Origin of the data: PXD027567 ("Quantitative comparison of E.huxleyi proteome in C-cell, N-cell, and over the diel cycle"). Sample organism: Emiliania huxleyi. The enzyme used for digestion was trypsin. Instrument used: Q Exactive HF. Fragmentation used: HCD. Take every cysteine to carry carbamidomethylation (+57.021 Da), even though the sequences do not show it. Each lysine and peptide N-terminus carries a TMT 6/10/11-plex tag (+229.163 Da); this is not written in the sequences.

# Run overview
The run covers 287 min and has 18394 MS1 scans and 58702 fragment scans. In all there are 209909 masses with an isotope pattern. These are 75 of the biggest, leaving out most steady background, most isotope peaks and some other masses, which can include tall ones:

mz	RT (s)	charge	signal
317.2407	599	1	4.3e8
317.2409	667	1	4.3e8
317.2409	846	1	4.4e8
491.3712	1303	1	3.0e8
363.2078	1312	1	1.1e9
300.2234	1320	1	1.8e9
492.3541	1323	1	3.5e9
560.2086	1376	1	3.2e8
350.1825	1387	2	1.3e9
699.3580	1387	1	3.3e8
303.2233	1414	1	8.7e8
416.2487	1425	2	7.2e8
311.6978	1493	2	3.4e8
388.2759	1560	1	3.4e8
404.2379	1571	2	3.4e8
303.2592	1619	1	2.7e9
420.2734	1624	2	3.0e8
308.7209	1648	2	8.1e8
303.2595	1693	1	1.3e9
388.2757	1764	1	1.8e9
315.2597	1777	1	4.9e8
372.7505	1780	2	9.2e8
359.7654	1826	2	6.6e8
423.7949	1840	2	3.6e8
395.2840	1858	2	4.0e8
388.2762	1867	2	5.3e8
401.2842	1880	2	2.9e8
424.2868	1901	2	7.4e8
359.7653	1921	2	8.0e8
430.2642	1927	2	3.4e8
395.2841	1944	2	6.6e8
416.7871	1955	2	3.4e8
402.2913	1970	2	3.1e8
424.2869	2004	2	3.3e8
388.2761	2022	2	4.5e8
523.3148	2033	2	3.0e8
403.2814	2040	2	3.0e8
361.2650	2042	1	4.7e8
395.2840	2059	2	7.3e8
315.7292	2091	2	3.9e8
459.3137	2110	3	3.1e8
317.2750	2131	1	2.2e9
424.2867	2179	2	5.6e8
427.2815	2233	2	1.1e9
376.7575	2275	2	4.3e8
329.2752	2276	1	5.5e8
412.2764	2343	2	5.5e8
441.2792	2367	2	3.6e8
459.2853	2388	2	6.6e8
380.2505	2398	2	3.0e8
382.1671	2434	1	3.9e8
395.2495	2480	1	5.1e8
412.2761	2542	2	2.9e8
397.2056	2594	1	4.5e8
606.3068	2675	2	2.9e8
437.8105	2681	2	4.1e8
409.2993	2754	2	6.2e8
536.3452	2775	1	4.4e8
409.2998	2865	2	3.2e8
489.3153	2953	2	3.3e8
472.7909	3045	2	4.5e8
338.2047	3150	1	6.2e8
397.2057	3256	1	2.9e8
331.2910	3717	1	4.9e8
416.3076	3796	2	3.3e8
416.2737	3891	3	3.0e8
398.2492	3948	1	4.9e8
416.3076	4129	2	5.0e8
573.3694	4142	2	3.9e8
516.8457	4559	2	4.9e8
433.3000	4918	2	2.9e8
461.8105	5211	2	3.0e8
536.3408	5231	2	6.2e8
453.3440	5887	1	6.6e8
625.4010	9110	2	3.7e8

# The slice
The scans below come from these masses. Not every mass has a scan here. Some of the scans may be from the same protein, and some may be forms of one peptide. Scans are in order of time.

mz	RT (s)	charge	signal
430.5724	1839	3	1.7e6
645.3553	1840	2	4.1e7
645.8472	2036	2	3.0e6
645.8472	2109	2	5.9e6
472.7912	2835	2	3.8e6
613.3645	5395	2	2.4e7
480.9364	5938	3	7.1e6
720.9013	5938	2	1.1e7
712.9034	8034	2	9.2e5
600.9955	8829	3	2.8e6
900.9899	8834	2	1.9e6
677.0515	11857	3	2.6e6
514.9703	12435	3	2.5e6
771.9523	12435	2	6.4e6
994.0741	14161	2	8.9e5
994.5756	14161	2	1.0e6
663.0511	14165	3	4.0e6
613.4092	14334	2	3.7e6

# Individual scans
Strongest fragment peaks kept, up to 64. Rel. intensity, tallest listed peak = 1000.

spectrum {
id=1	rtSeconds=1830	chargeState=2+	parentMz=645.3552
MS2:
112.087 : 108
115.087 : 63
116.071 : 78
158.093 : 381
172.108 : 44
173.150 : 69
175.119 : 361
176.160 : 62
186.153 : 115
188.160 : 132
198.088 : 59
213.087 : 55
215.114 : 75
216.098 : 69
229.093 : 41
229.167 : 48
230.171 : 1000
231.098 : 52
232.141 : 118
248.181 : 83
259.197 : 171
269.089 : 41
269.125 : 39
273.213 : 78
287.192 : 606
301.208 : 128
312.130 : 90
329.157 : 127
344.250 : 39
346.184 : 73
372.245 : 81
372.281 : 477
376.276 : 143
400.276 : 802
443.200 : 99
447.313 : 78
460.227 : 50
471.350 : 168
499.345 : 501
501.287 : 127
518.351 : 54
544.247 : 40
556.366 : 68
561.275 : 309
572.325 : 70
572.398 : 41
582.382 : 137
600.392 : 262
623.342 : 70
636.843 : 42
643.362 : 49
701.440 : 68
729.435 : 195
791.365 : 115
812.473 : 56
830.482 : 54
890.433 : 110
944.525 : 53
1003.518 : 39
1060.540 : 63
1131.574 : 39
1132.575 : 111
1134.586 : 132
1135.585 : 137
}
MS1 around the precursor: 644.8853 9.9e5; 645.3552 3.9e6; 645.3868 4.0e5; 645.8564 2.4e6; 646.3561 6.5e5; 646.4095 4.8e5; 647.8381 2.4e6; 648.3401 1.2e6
Proposed sequence: GLVTETNNGR (almost certain)
From: Light harvesting protein (Lhcf14, R1EIA6)
Fragment annotation: 112.087 -> Imm-R-NH3 | 158.093 -> y1-NH3 | 175.119 -> y1 | 198.088 -> internal TN-H2O | 213.087 -> internal TE-H2O | 215.114 -> y2-NH3 | 216.098 -> internal TN | 229.093 -> internal NN | 230.171 -> intact tag | 231.098 -> internal TE | 232.141 -> y2 | 259.197 -> a1 | 287.192 -> b1 | 329.157 -> y3-NH3 | 346.184 -> y3 | 372.281 -> a2 | 400.276 -> b2 | 443.200 -> y4-NH3 | 460.227 -> y4 | 471.350 -> a3 | 499.345 -> b3 | 544.247 -> y5-NH3 | 561.275 -> y5 | 572.398 -> a4 | 582.382 -> b4-H2O | 600.392 -> b4 | 636.843 -> precursor-NH3^2+ | 701.440 -> a5 | 729.435 -> b5 | 791.365 -> y7 | 812.473 -> b6-H2O | 830.482 -> b6 | 890.433 -> y8 | 944.525 -> b7 | 1003.518 -> y9

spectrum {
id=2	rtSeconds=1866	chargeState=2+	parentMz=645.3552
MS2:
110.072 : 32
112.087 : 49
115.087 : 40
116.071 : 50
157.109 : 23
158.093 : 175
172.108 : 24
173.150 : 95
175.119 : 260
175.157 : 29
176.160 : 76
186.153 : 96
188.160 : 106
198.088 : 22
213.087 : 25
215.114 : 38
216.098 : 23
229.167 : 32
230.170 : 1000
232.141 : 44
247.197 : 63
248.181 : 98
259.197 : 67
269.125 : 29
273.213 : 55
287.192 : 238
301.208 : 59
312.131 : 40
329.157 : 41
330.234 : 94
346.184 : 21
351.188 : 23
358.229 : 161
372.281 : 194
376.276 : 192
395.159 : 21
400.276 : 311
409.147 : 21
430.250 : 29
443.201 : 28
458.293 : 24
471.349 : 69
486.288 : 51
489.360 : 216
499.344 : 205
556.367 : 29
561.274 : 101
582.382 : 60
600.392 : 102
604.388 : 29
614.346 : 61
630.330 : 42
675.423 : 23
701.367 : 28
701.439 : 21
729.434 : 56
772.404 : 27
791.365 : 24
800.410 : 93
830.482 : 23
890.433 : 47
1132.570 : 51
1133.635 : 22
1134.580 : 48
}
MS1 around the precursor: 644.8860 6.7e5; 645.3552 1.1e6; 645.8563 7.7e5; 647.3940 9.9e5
Same precursor as scan 1. Recurring here: scan 1's b5, b6, y1, y2, y3, y5, y7 and y8.
Proposed sequence: GLVTETNNGR (almost certain)
From: Light harvesting protein (Lhcf14, R1EIA6)
Fragment annotation: 112.087 -> Imm-R-NH3 | 157.109 -> y1-H2O | 158.093 -> y1-NH3 | 175.119 -> y1 | 215.114 -> y2-NH3 | 230.170 -> intact tag | 232.141 -> y2 | 259.197 -> a1 | 287.192 -> b1 | 329.157 -> y3-NH3 | 346.184 -> y3 | 372.281 -> a2 | 400.276 -> b2 | 443.201 -> y4-NH3 | 471.349 -> a3 | 499.344 -> b3 | 561.274 -> y5 | 582.382 -> b4-H2O | 600.392 -> b4 | 701.439 -> a5 | 729.434 -> b5 | 791.365 -> y7 | 830.482 -> b6 | 890.433 -> y8

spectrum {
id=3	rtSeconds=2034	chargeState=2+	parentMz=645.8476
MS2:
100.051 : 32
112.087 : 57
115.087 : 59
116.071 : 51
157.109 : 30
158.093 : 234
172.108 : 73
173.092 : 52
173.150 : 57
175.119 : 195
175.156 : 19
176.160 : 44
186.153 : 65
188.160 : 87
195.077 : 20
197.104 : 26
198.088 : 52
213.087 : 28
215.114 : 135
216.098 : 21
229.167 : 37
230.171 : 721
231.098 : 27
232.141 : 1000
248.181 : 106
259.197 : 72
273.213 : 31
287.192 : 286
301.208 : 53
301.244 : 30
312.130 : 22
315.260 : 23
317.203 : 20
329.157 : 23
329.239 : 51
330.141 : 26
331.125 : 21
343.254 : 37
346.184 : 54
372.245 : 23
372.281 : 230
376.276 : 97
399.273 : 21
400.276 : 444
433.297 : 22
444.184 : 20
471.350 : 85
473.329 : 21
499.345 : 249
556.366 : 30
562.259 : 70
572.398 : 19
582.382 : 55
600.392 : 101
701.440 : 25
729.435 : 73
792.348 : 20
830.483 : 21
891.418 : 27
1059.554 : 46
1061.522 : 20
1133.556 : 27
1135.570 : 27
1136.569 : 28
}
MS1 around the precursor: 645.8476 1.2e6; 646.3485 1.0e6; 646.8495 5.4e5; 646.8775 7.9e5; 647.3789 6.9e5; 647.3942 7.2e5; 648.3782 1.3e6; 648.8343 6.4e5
Relative to scan 1, this peptide measures about 0.98 Da heavier. Shared peaks include that scan's b1, b2, b3, b4, b5, b6, y1 and y2. Shifted by that mass: that scan's y5 to 562.259, y7 to 792.348, y8 to 891.418.
Proposed sequence: GLVTETNN(deam)GR (almost certain)
From: Light harvesting protein (Lhcf14, R1EIA6)
Fragment annotation: 112.087 -> Imm-R-NH3 | 157.109 -> y1-H2O | 158.093 -> y1-NH3 | 175.119 -> y1 | 198.088 -> internal TN-H2O | 213.087 -> internal TE-H2O | 215.114 -> y2-NH3 | 216.098 -> internal TN | 230.171 -> intact tag | 231.098 -> internal TE | 232.141 -> y2 | 259.197 -> a1 | 287.192 -> b1 | 329.157 -> y3-H2O | 330.141 -> y3-NH3 | 331.125 -> internal TNN(deam) | 372.281 -> a2 | 400.276 -> b2 | 444.184 -> y4-NH3 | 471.350 -> a3 | 499.345 -> b3 | 562.259 -> y5 | 572.398 -> a4 | 582.382 -> b4-H2O | 600.392 -> b4 | 701.440 -> a5 | 729.435 -> b5 | 792.348 -> y7 | 830.483 -> b6 | 891.418 -> y8 | 1059.554 -> b8

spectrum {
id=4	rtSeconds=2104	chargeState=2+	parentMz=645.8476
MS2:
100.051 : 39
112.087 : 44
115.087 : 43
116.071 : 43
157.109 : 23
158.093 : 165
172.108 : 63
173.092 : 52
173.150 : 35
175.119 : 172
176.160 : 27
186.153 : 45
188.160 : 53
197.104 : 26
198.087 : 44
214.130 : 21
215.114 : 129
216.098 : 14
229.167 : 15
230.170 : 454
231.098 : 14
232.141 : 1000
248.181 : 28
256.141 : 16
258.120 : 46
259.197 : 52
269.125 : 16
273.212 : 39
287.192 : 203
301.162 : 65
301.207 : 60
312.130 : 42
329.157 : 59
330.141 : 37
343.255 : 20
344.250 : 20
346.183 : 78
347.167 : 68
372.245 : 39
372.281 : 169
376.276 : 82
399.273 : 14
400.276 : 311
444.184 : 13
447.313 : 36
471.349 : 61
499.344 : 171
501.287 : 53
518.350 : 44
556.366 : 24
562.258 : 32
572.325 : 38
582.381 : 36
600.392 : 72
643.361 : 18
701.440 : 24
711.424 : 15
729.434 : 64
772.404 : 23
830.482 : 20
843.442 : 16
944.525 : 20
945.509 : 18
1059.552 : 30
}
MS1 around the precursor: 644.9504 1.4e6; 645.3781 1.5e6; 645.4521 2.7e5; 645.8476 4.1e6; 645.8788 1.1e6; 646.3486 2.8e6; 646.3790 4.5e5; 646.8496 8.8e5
The same precursor as scan 3. Shared peaks include scan 3's b3, b4, b5, b6, b8, y1, y2 and y5.
Proposed sequence: GLVTETNN(deam)GR (almost certain)
From: Light harvesting protein (Lhcf14, R1EIA6)
Fragment annotation: 112.087 -> Imm-R-NH3 | 157.109 -> y1-H2O | 158.093 -> y1-NH3 | 175.119 -> y1 | 198.087 -> internal TN-H2O | 214.130 -> y2-H2O | 215.114 -> y2-NH3 | 216.098 -> internal TN | 230.170 -> intact tag | 231.098 -> internal TE | 232.141 -> y2 | 259.197 -> a1 | 287.192 -> b1 | 329.157 -> y3-H2O | 330.141 -> y3-NH3 | 347.167 -> y3 | 372.281 -> a2 | 400.276 -> b2 | 444.184 -> y4-NH3 | 471.349 -> a3 | 499.344 -> b3 | 562.258 -> y5 | 582.381 -> b4-H2O | 600.392 -> b4 | 701.440 -> a5 | 711.424 -> b5-H2O | 729.434 -> b5 | 830.482 -> b6 | 944.525 -> b7 | 1059.552 -> b8

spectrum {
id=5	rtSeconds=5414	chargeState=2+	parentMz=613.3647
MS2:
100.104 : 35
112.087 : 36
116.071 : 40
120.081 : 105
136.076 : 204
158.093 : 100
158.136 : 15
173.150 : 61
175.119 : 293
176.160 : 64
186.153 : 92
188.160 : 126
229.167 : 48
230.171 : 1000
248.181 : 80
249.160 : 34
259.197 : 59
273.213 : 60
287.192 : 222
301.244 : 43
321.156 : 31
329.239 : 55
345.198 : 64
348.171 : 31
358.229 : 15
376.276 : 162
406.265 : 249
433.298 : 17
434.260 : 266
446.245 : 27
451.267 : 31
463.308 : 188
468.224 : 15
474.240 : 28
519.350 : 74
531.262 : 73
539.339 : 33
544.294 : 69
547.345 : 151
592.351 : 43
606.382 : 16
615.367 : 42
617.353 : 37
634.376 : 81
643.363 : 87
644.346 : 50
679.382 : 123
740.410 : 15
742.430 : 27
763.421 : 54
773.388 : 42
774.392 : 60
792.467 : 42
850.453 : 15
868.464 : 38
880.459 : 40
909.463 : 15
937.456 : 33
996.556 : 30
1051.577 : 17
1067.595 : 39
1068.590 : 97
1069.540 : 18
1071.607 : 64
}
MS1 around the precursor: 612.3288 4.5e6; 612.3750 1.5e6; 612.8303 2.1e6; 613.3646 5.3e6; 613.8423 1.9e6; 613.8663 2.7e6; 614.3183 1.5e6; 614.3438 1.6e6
Proposed sequence: GFLSESK (almost certain)
From: Light harvesting protein (Lhcf14, R1EIA6)
Fragment annotation: 120.081 -> Imm-F | 230.171 -> intact tag | 259.197 -> a1 | 287.192 -> b1 | 376.276 -> y1 | 406.265 -> a2 | 434.260 -> b2 | 463.308 -> y2 | 519.350 -> a3 | 547.345 -> b3 | 592.351 -> y3 | 606.382 -> a4 | 634.376 -> b4 | 679.382 -> y4 | 763.421 -> b5 | 792.467 -> y5 | 850.453 -> b6

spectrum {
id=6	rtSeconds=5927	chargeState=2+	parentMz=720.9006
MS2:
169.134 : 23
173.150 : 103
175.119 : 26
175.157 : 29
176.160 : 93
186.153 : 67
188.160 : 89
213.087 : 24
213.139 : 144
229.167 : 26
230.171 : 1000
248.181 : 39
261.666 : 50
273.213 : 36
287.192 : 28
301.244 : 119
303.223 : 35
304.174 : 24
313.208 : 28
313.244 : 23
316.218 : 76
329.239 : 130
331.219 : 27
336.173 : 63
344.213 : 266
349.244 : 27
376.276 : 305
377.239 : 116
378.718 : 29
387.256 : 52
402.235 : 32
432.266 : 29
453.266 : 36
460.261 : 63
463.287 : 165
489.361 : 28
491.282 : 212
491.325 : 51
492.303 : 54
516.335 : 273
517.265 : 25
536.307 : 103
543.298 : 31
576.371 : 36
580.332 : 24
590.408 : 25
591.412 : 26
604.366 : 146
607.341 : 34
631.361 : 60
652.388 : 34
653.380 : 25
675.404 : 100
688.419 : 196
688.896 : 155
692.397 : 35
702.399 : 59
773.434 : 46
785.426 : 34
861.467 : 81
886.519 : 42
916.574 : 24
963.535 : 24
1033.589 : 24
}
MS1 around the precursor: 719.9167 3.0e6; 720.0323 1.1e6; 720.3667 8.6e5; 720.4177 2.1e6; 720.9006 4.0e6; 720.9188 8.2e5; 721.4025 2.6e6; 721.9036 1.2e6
Proposed sequence: NFLAADGM(ox)K (almost certain)
From: Light harvesting protein (Lhcf14, R1EIA6)
Fragment annotation: 230.171 -> intact tag | 316.218 -> a1 | 344.213 -> b1 | 376.276 -> y1 | 463.287 -> a2 | 491.282 -> b2 | 516.335 -> y3-CH4SO | 576.371 -> a3 | 580.332 -> y3 | 604.366 -> b3 | 631.361 -> y4-CH4SO | 675.404 -> b4 | 688.896 -> precursor-CH4SO^2+ | 702.399 -> y5-CH4SO | 773.434 -> y6-CH4SO | 861.467 -> b6 | 886.519 -> y7-CH4SO | 1033.589 -> y8-CH4SO

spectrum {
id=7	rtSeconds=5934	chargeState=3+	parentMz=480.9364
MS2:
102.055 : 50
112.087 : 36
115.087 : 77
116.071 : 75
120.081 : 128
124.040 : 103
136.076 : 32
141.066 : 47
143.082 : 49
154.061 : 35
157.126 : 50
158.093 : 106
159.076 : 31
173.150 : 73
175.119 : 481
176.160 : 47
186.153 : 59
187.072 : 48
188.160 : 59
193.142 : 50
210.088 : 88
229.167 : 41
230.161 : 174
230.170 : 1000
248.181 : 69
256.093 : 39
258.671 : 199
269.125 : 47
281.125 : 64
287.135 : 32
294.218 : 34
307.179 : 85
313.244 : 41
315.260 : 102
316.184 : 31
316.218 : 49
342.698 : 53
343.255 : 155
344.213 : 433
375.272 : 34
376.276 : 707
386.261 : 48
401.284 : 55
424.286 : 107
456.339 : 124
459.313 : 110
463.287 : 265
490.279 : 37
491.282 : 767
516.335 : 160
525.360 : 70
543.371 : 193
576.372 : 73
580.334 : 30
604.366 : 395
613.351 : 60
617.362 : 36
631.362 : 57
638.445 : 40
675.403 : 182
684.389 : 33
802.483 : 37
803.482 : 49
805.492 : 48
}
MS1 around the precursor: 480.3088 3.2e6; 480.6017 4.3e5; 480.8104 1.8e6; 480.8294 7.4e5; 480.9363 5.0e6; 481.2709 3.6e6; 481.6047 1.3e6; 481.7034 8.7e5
The same neutral mass as scan 6, at another charge and at about the same time. Recurring here: scan 6's b1, b2, b3, b4, y1 and y3.
Proposed sequence: NFLAADGM(ox)K (almost certain)
From: Light harvesting protein (Lhcf14, R1EIA6)
Fragment annotation: 120.081 -> Imm-F | 230.170 -> intact tag | 316.218 -> a1 | 344.213 -> b1 | 376.276 -> y1 | 459.313 -> y2-CH4SO | 463.287 -> a2 | 491.282 -> b2 | 516.335 -> y3-CH4SO | 576.372 -> a3 | 580.334 -> y3 | 604.366 -> b3 | 631.362 -> y4-CH4SO | 675.403 -> b4

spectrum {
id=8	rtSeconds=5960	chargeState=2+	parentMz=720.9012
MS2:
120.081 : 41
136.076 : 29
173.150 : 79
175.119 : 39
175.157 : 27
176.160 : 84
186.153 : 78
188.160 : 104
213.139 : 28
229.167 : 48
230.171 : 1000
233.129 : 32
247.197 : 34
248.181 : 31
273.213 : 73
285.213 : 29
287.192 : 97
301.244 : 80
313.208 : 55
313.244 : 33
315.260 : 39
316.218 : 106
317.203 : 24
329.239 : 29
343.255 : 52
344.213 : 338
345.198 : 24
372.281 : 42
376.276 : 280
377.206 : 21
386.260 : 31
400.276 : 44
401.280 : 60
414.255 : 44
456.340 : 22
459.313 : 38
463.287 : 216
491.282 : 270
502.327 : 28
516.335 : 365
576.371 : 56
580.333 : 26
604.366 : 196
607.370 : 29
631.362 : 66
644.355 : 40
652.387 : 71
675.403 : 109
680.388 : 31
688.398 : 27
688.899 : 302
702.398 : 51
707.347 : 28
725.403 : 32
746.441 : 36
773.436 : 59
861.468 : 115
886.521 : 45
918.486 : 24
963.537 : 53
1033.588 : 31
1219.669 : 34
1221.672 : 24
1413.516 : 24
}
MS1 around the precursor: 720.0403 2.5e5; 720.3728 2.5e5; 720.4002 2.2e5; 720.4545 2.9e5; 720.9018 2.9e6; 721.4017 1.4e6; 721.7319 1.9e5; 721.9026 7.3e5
The same neutral mass as scan 7, in a different charge state and at about the same time. Shared peaks include that scan's b1, b2, b3, b4, y1 and y3.
Proposed sequence: NFLAADGM(ox)K (almost certain)
From: Light harvesting protein (Lhcf14, R1EIA6)
Fragment annotation: 120.081 -> Imm-F | 230.171 -> intact tag | 316.218 -> a1 | 344.213 -> b1 | 376.276 -> y1 | 459.313 -> y2-CH4SO | 463.287 -> a2 | 491.282 -> b2 | 516.335 -> y3-CH4SO | 576.371 -> a3 | 580.333 -> y3 | 604.366 -> b3 | 631.362 -> y4-CH4SO | 675.403 -> b4 | 688.899 -> precursor-CH4SO^2+ | 702.398 -> y5-CH4SO | 746.441 -> b5 | 773.436 -> y6-CH4SO | 861.468 -> b6 | 886.521 -> y7-CH4SO | 918.486 -> b7 | 1033.588 -> y8-CH4SO

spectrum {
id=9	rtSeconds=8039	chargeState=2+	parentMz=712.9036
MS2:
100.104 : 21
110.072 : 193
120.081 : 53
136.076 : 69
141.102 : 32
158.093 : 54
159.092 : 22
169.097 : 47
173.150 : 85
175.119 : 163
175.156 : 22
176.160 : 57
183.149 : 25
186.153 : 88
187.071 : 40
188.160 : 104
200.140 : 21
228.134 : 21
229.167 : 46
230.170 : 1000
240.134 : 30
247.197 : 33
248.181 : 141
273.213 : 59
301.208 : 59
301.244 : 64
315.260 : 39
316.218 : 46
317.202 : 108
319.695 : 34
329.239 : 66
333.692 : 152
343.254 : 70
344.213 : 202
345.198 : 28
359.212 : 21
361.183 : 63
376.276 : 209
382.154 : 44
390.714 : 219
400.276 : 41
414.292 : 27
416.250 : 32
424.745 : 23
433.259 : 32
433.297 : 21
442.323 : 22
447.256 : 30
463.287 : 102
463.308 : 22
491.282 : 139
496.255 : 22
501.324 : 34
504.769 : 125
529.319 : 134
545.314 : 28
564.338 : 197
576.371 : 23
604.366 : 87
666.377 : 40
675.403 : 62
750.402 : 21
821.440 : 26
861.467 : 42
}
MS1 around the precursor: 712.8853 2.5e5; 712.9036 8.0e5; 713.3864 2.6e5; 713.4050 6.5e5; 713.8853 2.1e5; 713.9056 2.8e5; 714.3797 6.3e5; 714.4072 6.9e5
Relative to scan 6, this peptide measures about 15.99 Da lighter. Recurring here: scan 6's b1, b2, b3, b4, b6 and y1. Moved by the same mass: that scan's y3 to 564.338.
Proposed sequence: NFLAADGMK (almost certain)
From: Light harvesting protein (Lhcf14, R1EIA6)
Fragment annotation: 120.081 -> Imm-F | 230.170 -> intact tag | 316.218 -> a1 | 344.213 -> b1 | 376.276 -> y1 | 463.287 -> a2 | 491.282 -> b2 | 564.338 -> y3 | 576.371 -> a3 | 604.366 -> b3 | 675.403 -> b4 | 750.402 -> y5 | 821.440 -> y6 | 861.467 -> b6

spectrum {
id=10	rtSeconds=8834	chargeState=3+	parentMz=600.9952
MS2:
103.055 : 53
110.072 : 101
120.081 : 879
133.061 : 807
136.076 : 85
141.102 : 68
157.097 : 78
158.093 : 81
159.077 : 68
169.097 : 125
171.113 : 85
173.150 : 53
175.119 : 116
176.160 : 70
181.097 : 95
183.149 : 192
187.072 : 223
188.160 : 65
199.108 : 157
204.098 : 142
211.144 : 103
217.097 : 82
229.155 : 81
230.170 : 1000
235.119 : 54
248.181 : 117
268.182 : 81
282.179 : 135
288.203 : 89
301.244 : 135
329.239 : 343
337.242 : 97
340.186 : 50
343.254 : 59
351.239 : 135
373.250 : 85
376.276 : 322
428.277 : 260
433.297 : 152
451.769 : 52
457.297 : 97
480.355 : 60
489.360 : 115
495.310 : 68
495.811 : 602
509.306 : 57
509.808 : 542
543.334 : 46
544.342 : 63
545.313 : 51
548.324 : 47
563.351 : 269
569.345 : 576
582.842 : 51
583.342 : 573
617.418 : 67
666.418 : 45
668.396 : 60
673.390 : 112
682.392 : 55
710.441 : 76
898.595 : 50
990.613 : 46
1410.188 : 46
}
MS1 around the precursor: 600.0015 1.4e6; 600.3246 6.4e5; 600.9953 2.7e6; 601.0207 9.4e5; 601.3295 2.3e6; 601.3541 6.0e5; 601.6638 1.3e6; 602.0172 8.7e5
Proposed sequence: GGKPGYFPTFSAN (almost certain)
From: Light harvesting protein (Lhcf14, R1EIA6)
Fragment annotation: 120.081 -> Imm-F | 133.061 -> y1 | 136.076 -> Imm-Y | 187.072 -> y2-NH3 | 204.098 -> y2 | 230.170 -> intact tag | 351.239 -> b3^2+ | 428.277 -> b5^2+ | 509.808 -> b6^2+ | 583.342 -> b7^2+ | 673.390 -> b9-H2O^2+ | 682.392 -> b9^2+

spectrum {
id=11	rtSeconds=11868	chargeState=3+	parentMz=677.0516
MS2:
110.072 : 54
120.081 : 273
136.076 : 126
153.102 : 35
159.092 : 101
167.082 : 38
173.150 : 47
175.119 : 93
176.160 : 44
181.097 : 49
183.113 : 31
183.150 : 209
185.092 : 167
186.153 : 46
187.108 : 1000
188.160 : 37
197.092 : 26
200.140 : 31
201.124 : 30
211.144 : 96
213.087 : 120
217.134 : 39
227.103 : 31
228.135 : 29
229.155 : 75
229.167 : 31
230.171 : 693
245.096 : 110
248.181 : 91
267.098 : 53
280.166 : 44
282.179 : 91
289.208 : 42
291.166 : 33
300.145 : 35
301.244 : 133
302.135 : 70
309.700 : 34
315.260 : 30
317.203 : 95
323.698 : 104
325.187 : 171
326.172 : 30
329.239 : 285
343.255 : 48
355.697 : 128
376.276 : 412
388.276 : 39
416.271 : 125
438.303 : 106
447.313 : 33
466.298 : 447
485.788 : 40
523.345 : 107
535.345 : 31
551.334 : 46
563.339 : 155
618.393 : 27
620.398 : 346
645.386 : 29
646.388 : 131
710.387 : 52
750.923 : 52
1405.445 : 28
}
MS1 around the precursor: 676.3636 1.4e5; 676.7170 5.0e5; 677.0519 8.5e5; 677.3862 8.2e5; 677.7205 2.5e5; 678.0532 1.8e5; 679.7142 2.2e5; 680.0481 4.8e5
Proposed sequence: VHPM(ox)PLNLFDPFK (almost certain)
From: Light harvesting protein (Lhcf14, R1EIA6)
Fragment annotation: 110.072 -> Imm-H | 120.081 -> Imm-F | 230.171 -> intact tag | 282.179 -> b3^2+ | 301.244 -> a1 | 325.187 -> internal PLN | 329.239 -> b1 | 355.697 -> b4^2+ | 376.276 -> y1 | 438.303 -> a2 | 466.298 -> b2 | 523.345 -> y2 | 620.398 -> y3 | 646.388 -> b4-CH4SO | 710.387 -> b4

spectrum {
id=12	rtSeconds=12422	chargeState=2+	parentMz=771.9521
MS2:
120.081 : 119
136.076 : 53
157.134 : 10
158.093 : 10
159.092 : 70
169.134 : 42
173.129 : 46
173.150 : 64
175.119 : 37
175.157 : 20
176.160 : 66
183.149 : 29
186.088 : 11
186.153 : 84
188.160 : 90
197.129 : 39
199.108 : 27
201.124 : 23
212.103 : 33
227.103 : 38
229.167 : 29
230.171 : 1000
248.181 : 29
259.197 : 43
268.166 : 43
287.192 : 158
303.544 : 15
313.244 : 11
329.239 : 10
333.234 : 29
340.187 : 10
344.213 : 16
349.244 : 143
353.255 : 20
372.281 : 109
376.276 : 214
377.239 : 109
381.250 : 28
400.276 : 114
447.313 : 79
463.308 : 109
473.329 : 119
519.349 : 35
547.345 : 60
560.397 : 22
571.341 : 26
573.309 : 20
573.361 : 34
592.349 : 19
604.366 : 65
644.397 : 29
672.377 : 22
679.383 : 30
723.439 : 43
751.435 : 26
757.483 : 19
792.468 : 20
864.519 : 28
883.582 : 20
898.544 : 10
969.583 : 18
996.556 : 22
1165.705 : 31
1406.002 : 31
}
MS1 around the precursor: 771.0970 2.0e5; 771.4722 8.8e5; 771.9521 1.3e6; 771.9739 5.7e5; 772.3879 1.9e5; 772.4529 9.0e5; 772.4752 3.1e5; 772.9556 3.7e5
Relative to scan 5, the neutral mass is about 317.17 Da heavier. Shared peaks include scan 5's b1, y1, y2, y3, y4 and y5. Shifted by that mass: scan 5's b2 to 751.435 (b5 here), b3 to 864.519 (b6 here).
Proposed sequence: GLFGFLSESK (almost certain)
From: Light harvesting protein (Lhcf14, R1EIA6)
Fragment annotation: 120.081 -> Imm-F | 230.171 -> intact tag | 259.197 -> a1 | 287.192 -> b1 | 372.281 -> a2 | 376.276 -> y1 | 400.276 -> b2 | 463.308 -> y2 | 519.349 -> a3 | 547.345 -> b3 | 592.349 -> y3 | 604.366 -> b4 | 679.383 -> y4 | 723.439 -> a5 | 751.435 -> b5 | 792.468 -> y5 | 864.519 -> b6 | 996.556 -> y7

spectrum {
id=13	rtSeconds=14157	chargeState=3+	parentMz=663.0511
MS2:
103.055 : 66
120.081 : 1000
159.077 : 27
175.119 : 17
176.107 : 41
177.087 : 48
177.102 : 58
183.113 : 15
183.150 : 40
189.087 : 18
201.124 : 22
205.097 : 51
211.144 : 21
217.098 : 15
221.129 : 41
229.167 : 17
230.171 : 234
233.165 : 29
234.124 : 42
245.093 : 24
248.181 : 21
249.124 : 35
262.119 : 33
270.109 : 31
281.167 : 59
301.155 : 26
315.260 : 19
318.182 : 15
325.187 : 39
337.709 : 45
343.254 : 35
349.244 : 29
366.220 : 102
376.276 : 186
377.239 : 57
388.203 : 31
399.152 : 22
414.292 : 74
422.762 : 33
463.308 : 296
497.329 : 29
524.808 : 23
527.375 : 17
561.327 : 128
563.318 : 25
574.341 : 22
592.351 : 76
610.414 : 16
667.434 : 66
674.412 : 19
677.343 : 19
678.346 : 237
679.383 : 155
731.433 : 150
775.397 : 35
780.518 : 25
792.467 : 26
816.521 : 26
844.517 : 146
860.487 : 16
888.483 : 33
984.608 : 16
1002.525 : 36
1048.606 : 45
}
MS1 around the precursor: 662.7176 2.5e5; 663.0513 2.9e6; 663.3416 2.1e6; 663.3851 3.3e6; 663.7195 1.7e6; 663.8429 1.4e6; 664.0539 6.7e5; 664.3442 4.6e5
Relative to scan 12, this peptide measures about 444.24 Da heavier. The peaks in common include that scan's y1, y2, y3, y4 and y5. Moved by the same mass: scan 12's b1 to 731.433 (b5 here), b2 to 844.517 (b6 here), b4 to 1048.606 (b8 here).
Proposed sequence: LAM(ox)LGLFGFLSESK (almost certain)
From: Light harvesting protein (Lhcf14, R1EIA6)
Fragment annotation: 120.081 -> Imm-F | 177.102 -> internal FG-CO | 183.113 -> internal LS-H2O | 201.124 -> internal LS | 205.097 -> internal FG | 230.171 -> intact tag | 315.260 -> a1 | 318.182 -> internal GLF | 343.254 -> b1 | 376.276 -> y1 | 414.292 -> b2 | 463.308 -> y2 | 497.329 -> b3-CH4SO | 561.327 -> b3 | 574.341 -> y3-H2O | 592.351 -> y3 | 610.414 -> b4-CH4SO | 667.434 -> b5-CH4SO | 674.412 -> b4 | 679.383 -> y4 | 731.433 -> b5 | 780.518 -> b6-CH4SO | 792.467 -> y5 | 816.521 -> a6 | 844.517 -> b6 | 984.608 -> b8-CH4SO | 1048.606 -> b8

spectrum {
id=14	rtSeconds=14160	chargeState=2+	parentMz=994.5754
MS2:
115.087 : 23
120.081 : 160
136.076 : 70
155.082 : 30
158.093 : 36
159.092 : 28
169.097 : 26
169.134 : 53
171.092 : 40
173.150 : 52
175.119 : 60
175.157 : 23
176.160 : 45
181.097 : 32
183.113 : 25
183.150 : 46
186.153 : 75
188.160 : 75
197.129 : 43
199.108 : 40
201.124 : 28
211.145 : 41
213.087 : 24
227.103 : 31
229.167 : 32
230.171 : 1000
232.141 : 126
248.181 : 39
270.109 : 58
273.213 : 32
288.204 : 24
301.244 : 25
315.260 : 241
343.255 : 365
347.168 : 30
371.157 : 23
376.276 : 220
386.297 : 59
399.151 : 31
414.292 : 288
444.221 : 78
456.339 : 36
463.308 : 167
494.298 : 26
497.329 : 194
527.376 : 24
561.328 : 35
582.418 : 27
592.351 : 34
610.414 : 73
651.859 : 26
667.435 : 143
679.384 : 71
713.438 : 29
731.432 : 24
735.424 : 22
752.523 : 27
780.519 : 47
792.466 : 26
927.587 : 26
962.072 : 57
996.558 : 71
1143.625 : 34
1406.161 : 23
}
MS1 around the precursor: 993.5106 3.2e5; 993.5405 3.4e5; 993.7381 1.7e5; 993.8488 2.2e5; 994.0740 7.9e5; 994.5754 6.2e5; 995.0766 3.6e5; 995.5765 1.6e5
Proposed sequence: LAM(ox)LGLFGFLSESK via the M+1 peak (almost certain)
From: Light harvesting protein (Lhcf14, R1EIA6)
Fragment annotation: 120.081 -> Imm-F | 230.171 -> intact tag | 315.260 -> a1 | 343.255 -> b1 | 376.276 -> y1 | 386.297 -> a2 | 414.292 -> b2 | 463.308 -> y2 | 497.329 -> b3-CH4SO | 561.328 -> b3 | 592.351 -> y3 | 610.414 -> b4-CH4SO | 667.435 -> b5-CH4SO | 679.384 -> y4 | 731.432 -> b5 | 780.519 -> b6-CH4SO | 792.466 -> y5 | 927.587 -> b7-CH4SO | 962.072 -> precursor-CH4SO^2+ | 996.558 -> y7 | 1143.625 -> y8

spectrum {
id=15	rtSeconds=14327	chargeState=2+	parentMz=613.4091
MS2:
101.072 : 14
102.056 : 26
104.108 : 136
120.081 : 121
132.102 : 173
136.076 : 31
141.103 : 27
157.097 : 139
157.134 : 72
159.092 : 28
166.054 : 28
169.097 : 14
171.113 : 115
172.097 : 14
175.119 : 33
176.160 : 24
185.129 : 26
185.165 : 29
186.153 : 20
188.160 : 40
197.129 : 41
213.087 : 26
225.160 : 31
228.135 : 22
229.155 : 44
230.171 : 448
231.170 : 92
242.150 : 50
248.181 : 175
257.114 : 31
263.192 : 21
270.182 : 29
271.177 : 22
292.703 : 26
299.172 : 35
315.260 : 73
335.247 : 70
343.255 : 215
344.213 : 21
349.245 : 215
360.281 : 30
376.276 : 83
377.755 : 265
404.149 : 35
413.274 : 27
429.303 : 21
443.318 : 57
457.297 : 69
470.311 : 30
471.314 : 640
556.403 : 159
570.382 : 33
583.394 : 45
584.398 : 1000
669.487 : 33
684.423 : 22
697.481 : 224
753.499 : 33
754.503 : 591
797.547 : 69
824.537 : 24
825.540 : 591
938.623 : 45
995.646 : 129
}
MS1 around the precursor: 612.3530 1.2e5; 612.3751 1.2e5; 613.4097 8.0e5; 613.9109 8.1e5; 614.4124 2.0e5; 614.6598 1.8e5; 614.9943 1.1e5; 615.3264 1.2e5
Proposed sequence: LQIIGAIGVL (almost certain)
From: Light harvesting protein (Lhcf14, R1EIA6)
Fragment annotation: 101.072 -> Imm-Q | 132.102 -> y1 | 157.097 -> internal GV | 157.134 -> internal AI-CO | 171.113 -> internal IG | 185.129 -> internal AI | 230.171 -> intact tag | 231.170 -> y2 | 242.150 -> internal QI | 270.182 -> y3-H2O | 299.172 -> internal GAIG | 315.260 -> a1 | 343.255 -> b1 | 443.318 -> a2 | 471.314 -> b2 | 556.403 -> a3 | 584.398 -> b3 | 669.487 -> a4 | 697.481 -> b4 | 754.503 -> b5 | 797.547 -> a6 | 825.540 -> b6 | 938.623 -> b7 | 995.646 -> b8

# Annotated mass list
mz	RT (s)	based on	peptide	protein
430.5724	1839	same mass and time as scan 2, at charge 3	GLVTETNNGR	Lhcf14
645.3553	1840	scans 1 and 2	GLVTETNNGR	Lhcf14
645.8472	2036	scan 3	GLVTETNN(deam)GR	Lhcf14
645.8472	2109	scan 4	GLVTETNN(deam)GR	Lhcf14
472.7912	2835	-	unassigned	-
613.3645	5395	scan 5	GFLSESK	Lhcf14
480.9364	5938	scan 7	NFLAADGM(ox)K	Lhcf14
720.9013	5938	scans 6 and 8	NFLAADGM(ox)K	Lhcf14
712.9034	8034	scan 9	NFLAADGMK	Lhcf14
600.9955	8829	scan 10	GGKPGYFPTFSAN	Lhcf14
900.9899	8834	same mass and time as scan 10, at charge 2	GGKPGYFPTFSAN	Lhcf14
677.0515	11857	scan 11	VHPM(ox)PLNLFDPFK	Lhcf14
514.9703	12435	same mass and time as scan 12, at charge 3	GLFGFLSESK	Lhcf14
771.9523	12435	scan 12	GLFGFLSESK	Lhcf14
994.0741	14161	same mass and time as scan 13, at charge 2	LAM(ox)LGLFGFLSESK	Lhcf14
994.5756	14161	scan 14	LAM(ox)LGLFGFLSESK via the M+1 peak	Lhcf14
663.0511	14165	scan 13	LAM(ox)LGLFGFLSESK	Lhcf14
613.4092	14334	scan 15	LQIIGAIGVL	Lhcf14

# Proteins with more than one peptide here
- Scans 1, 2, 3, 4, 5, 6, 7, 8, 9, 10, 11, 12, 13, 14 and 15: 8 peptides of Light harvesting protein (Lhcf14, R1EIA6). These scans cover residues 123-132, 140-148, 153-178 and 191-214 of its 255 residues.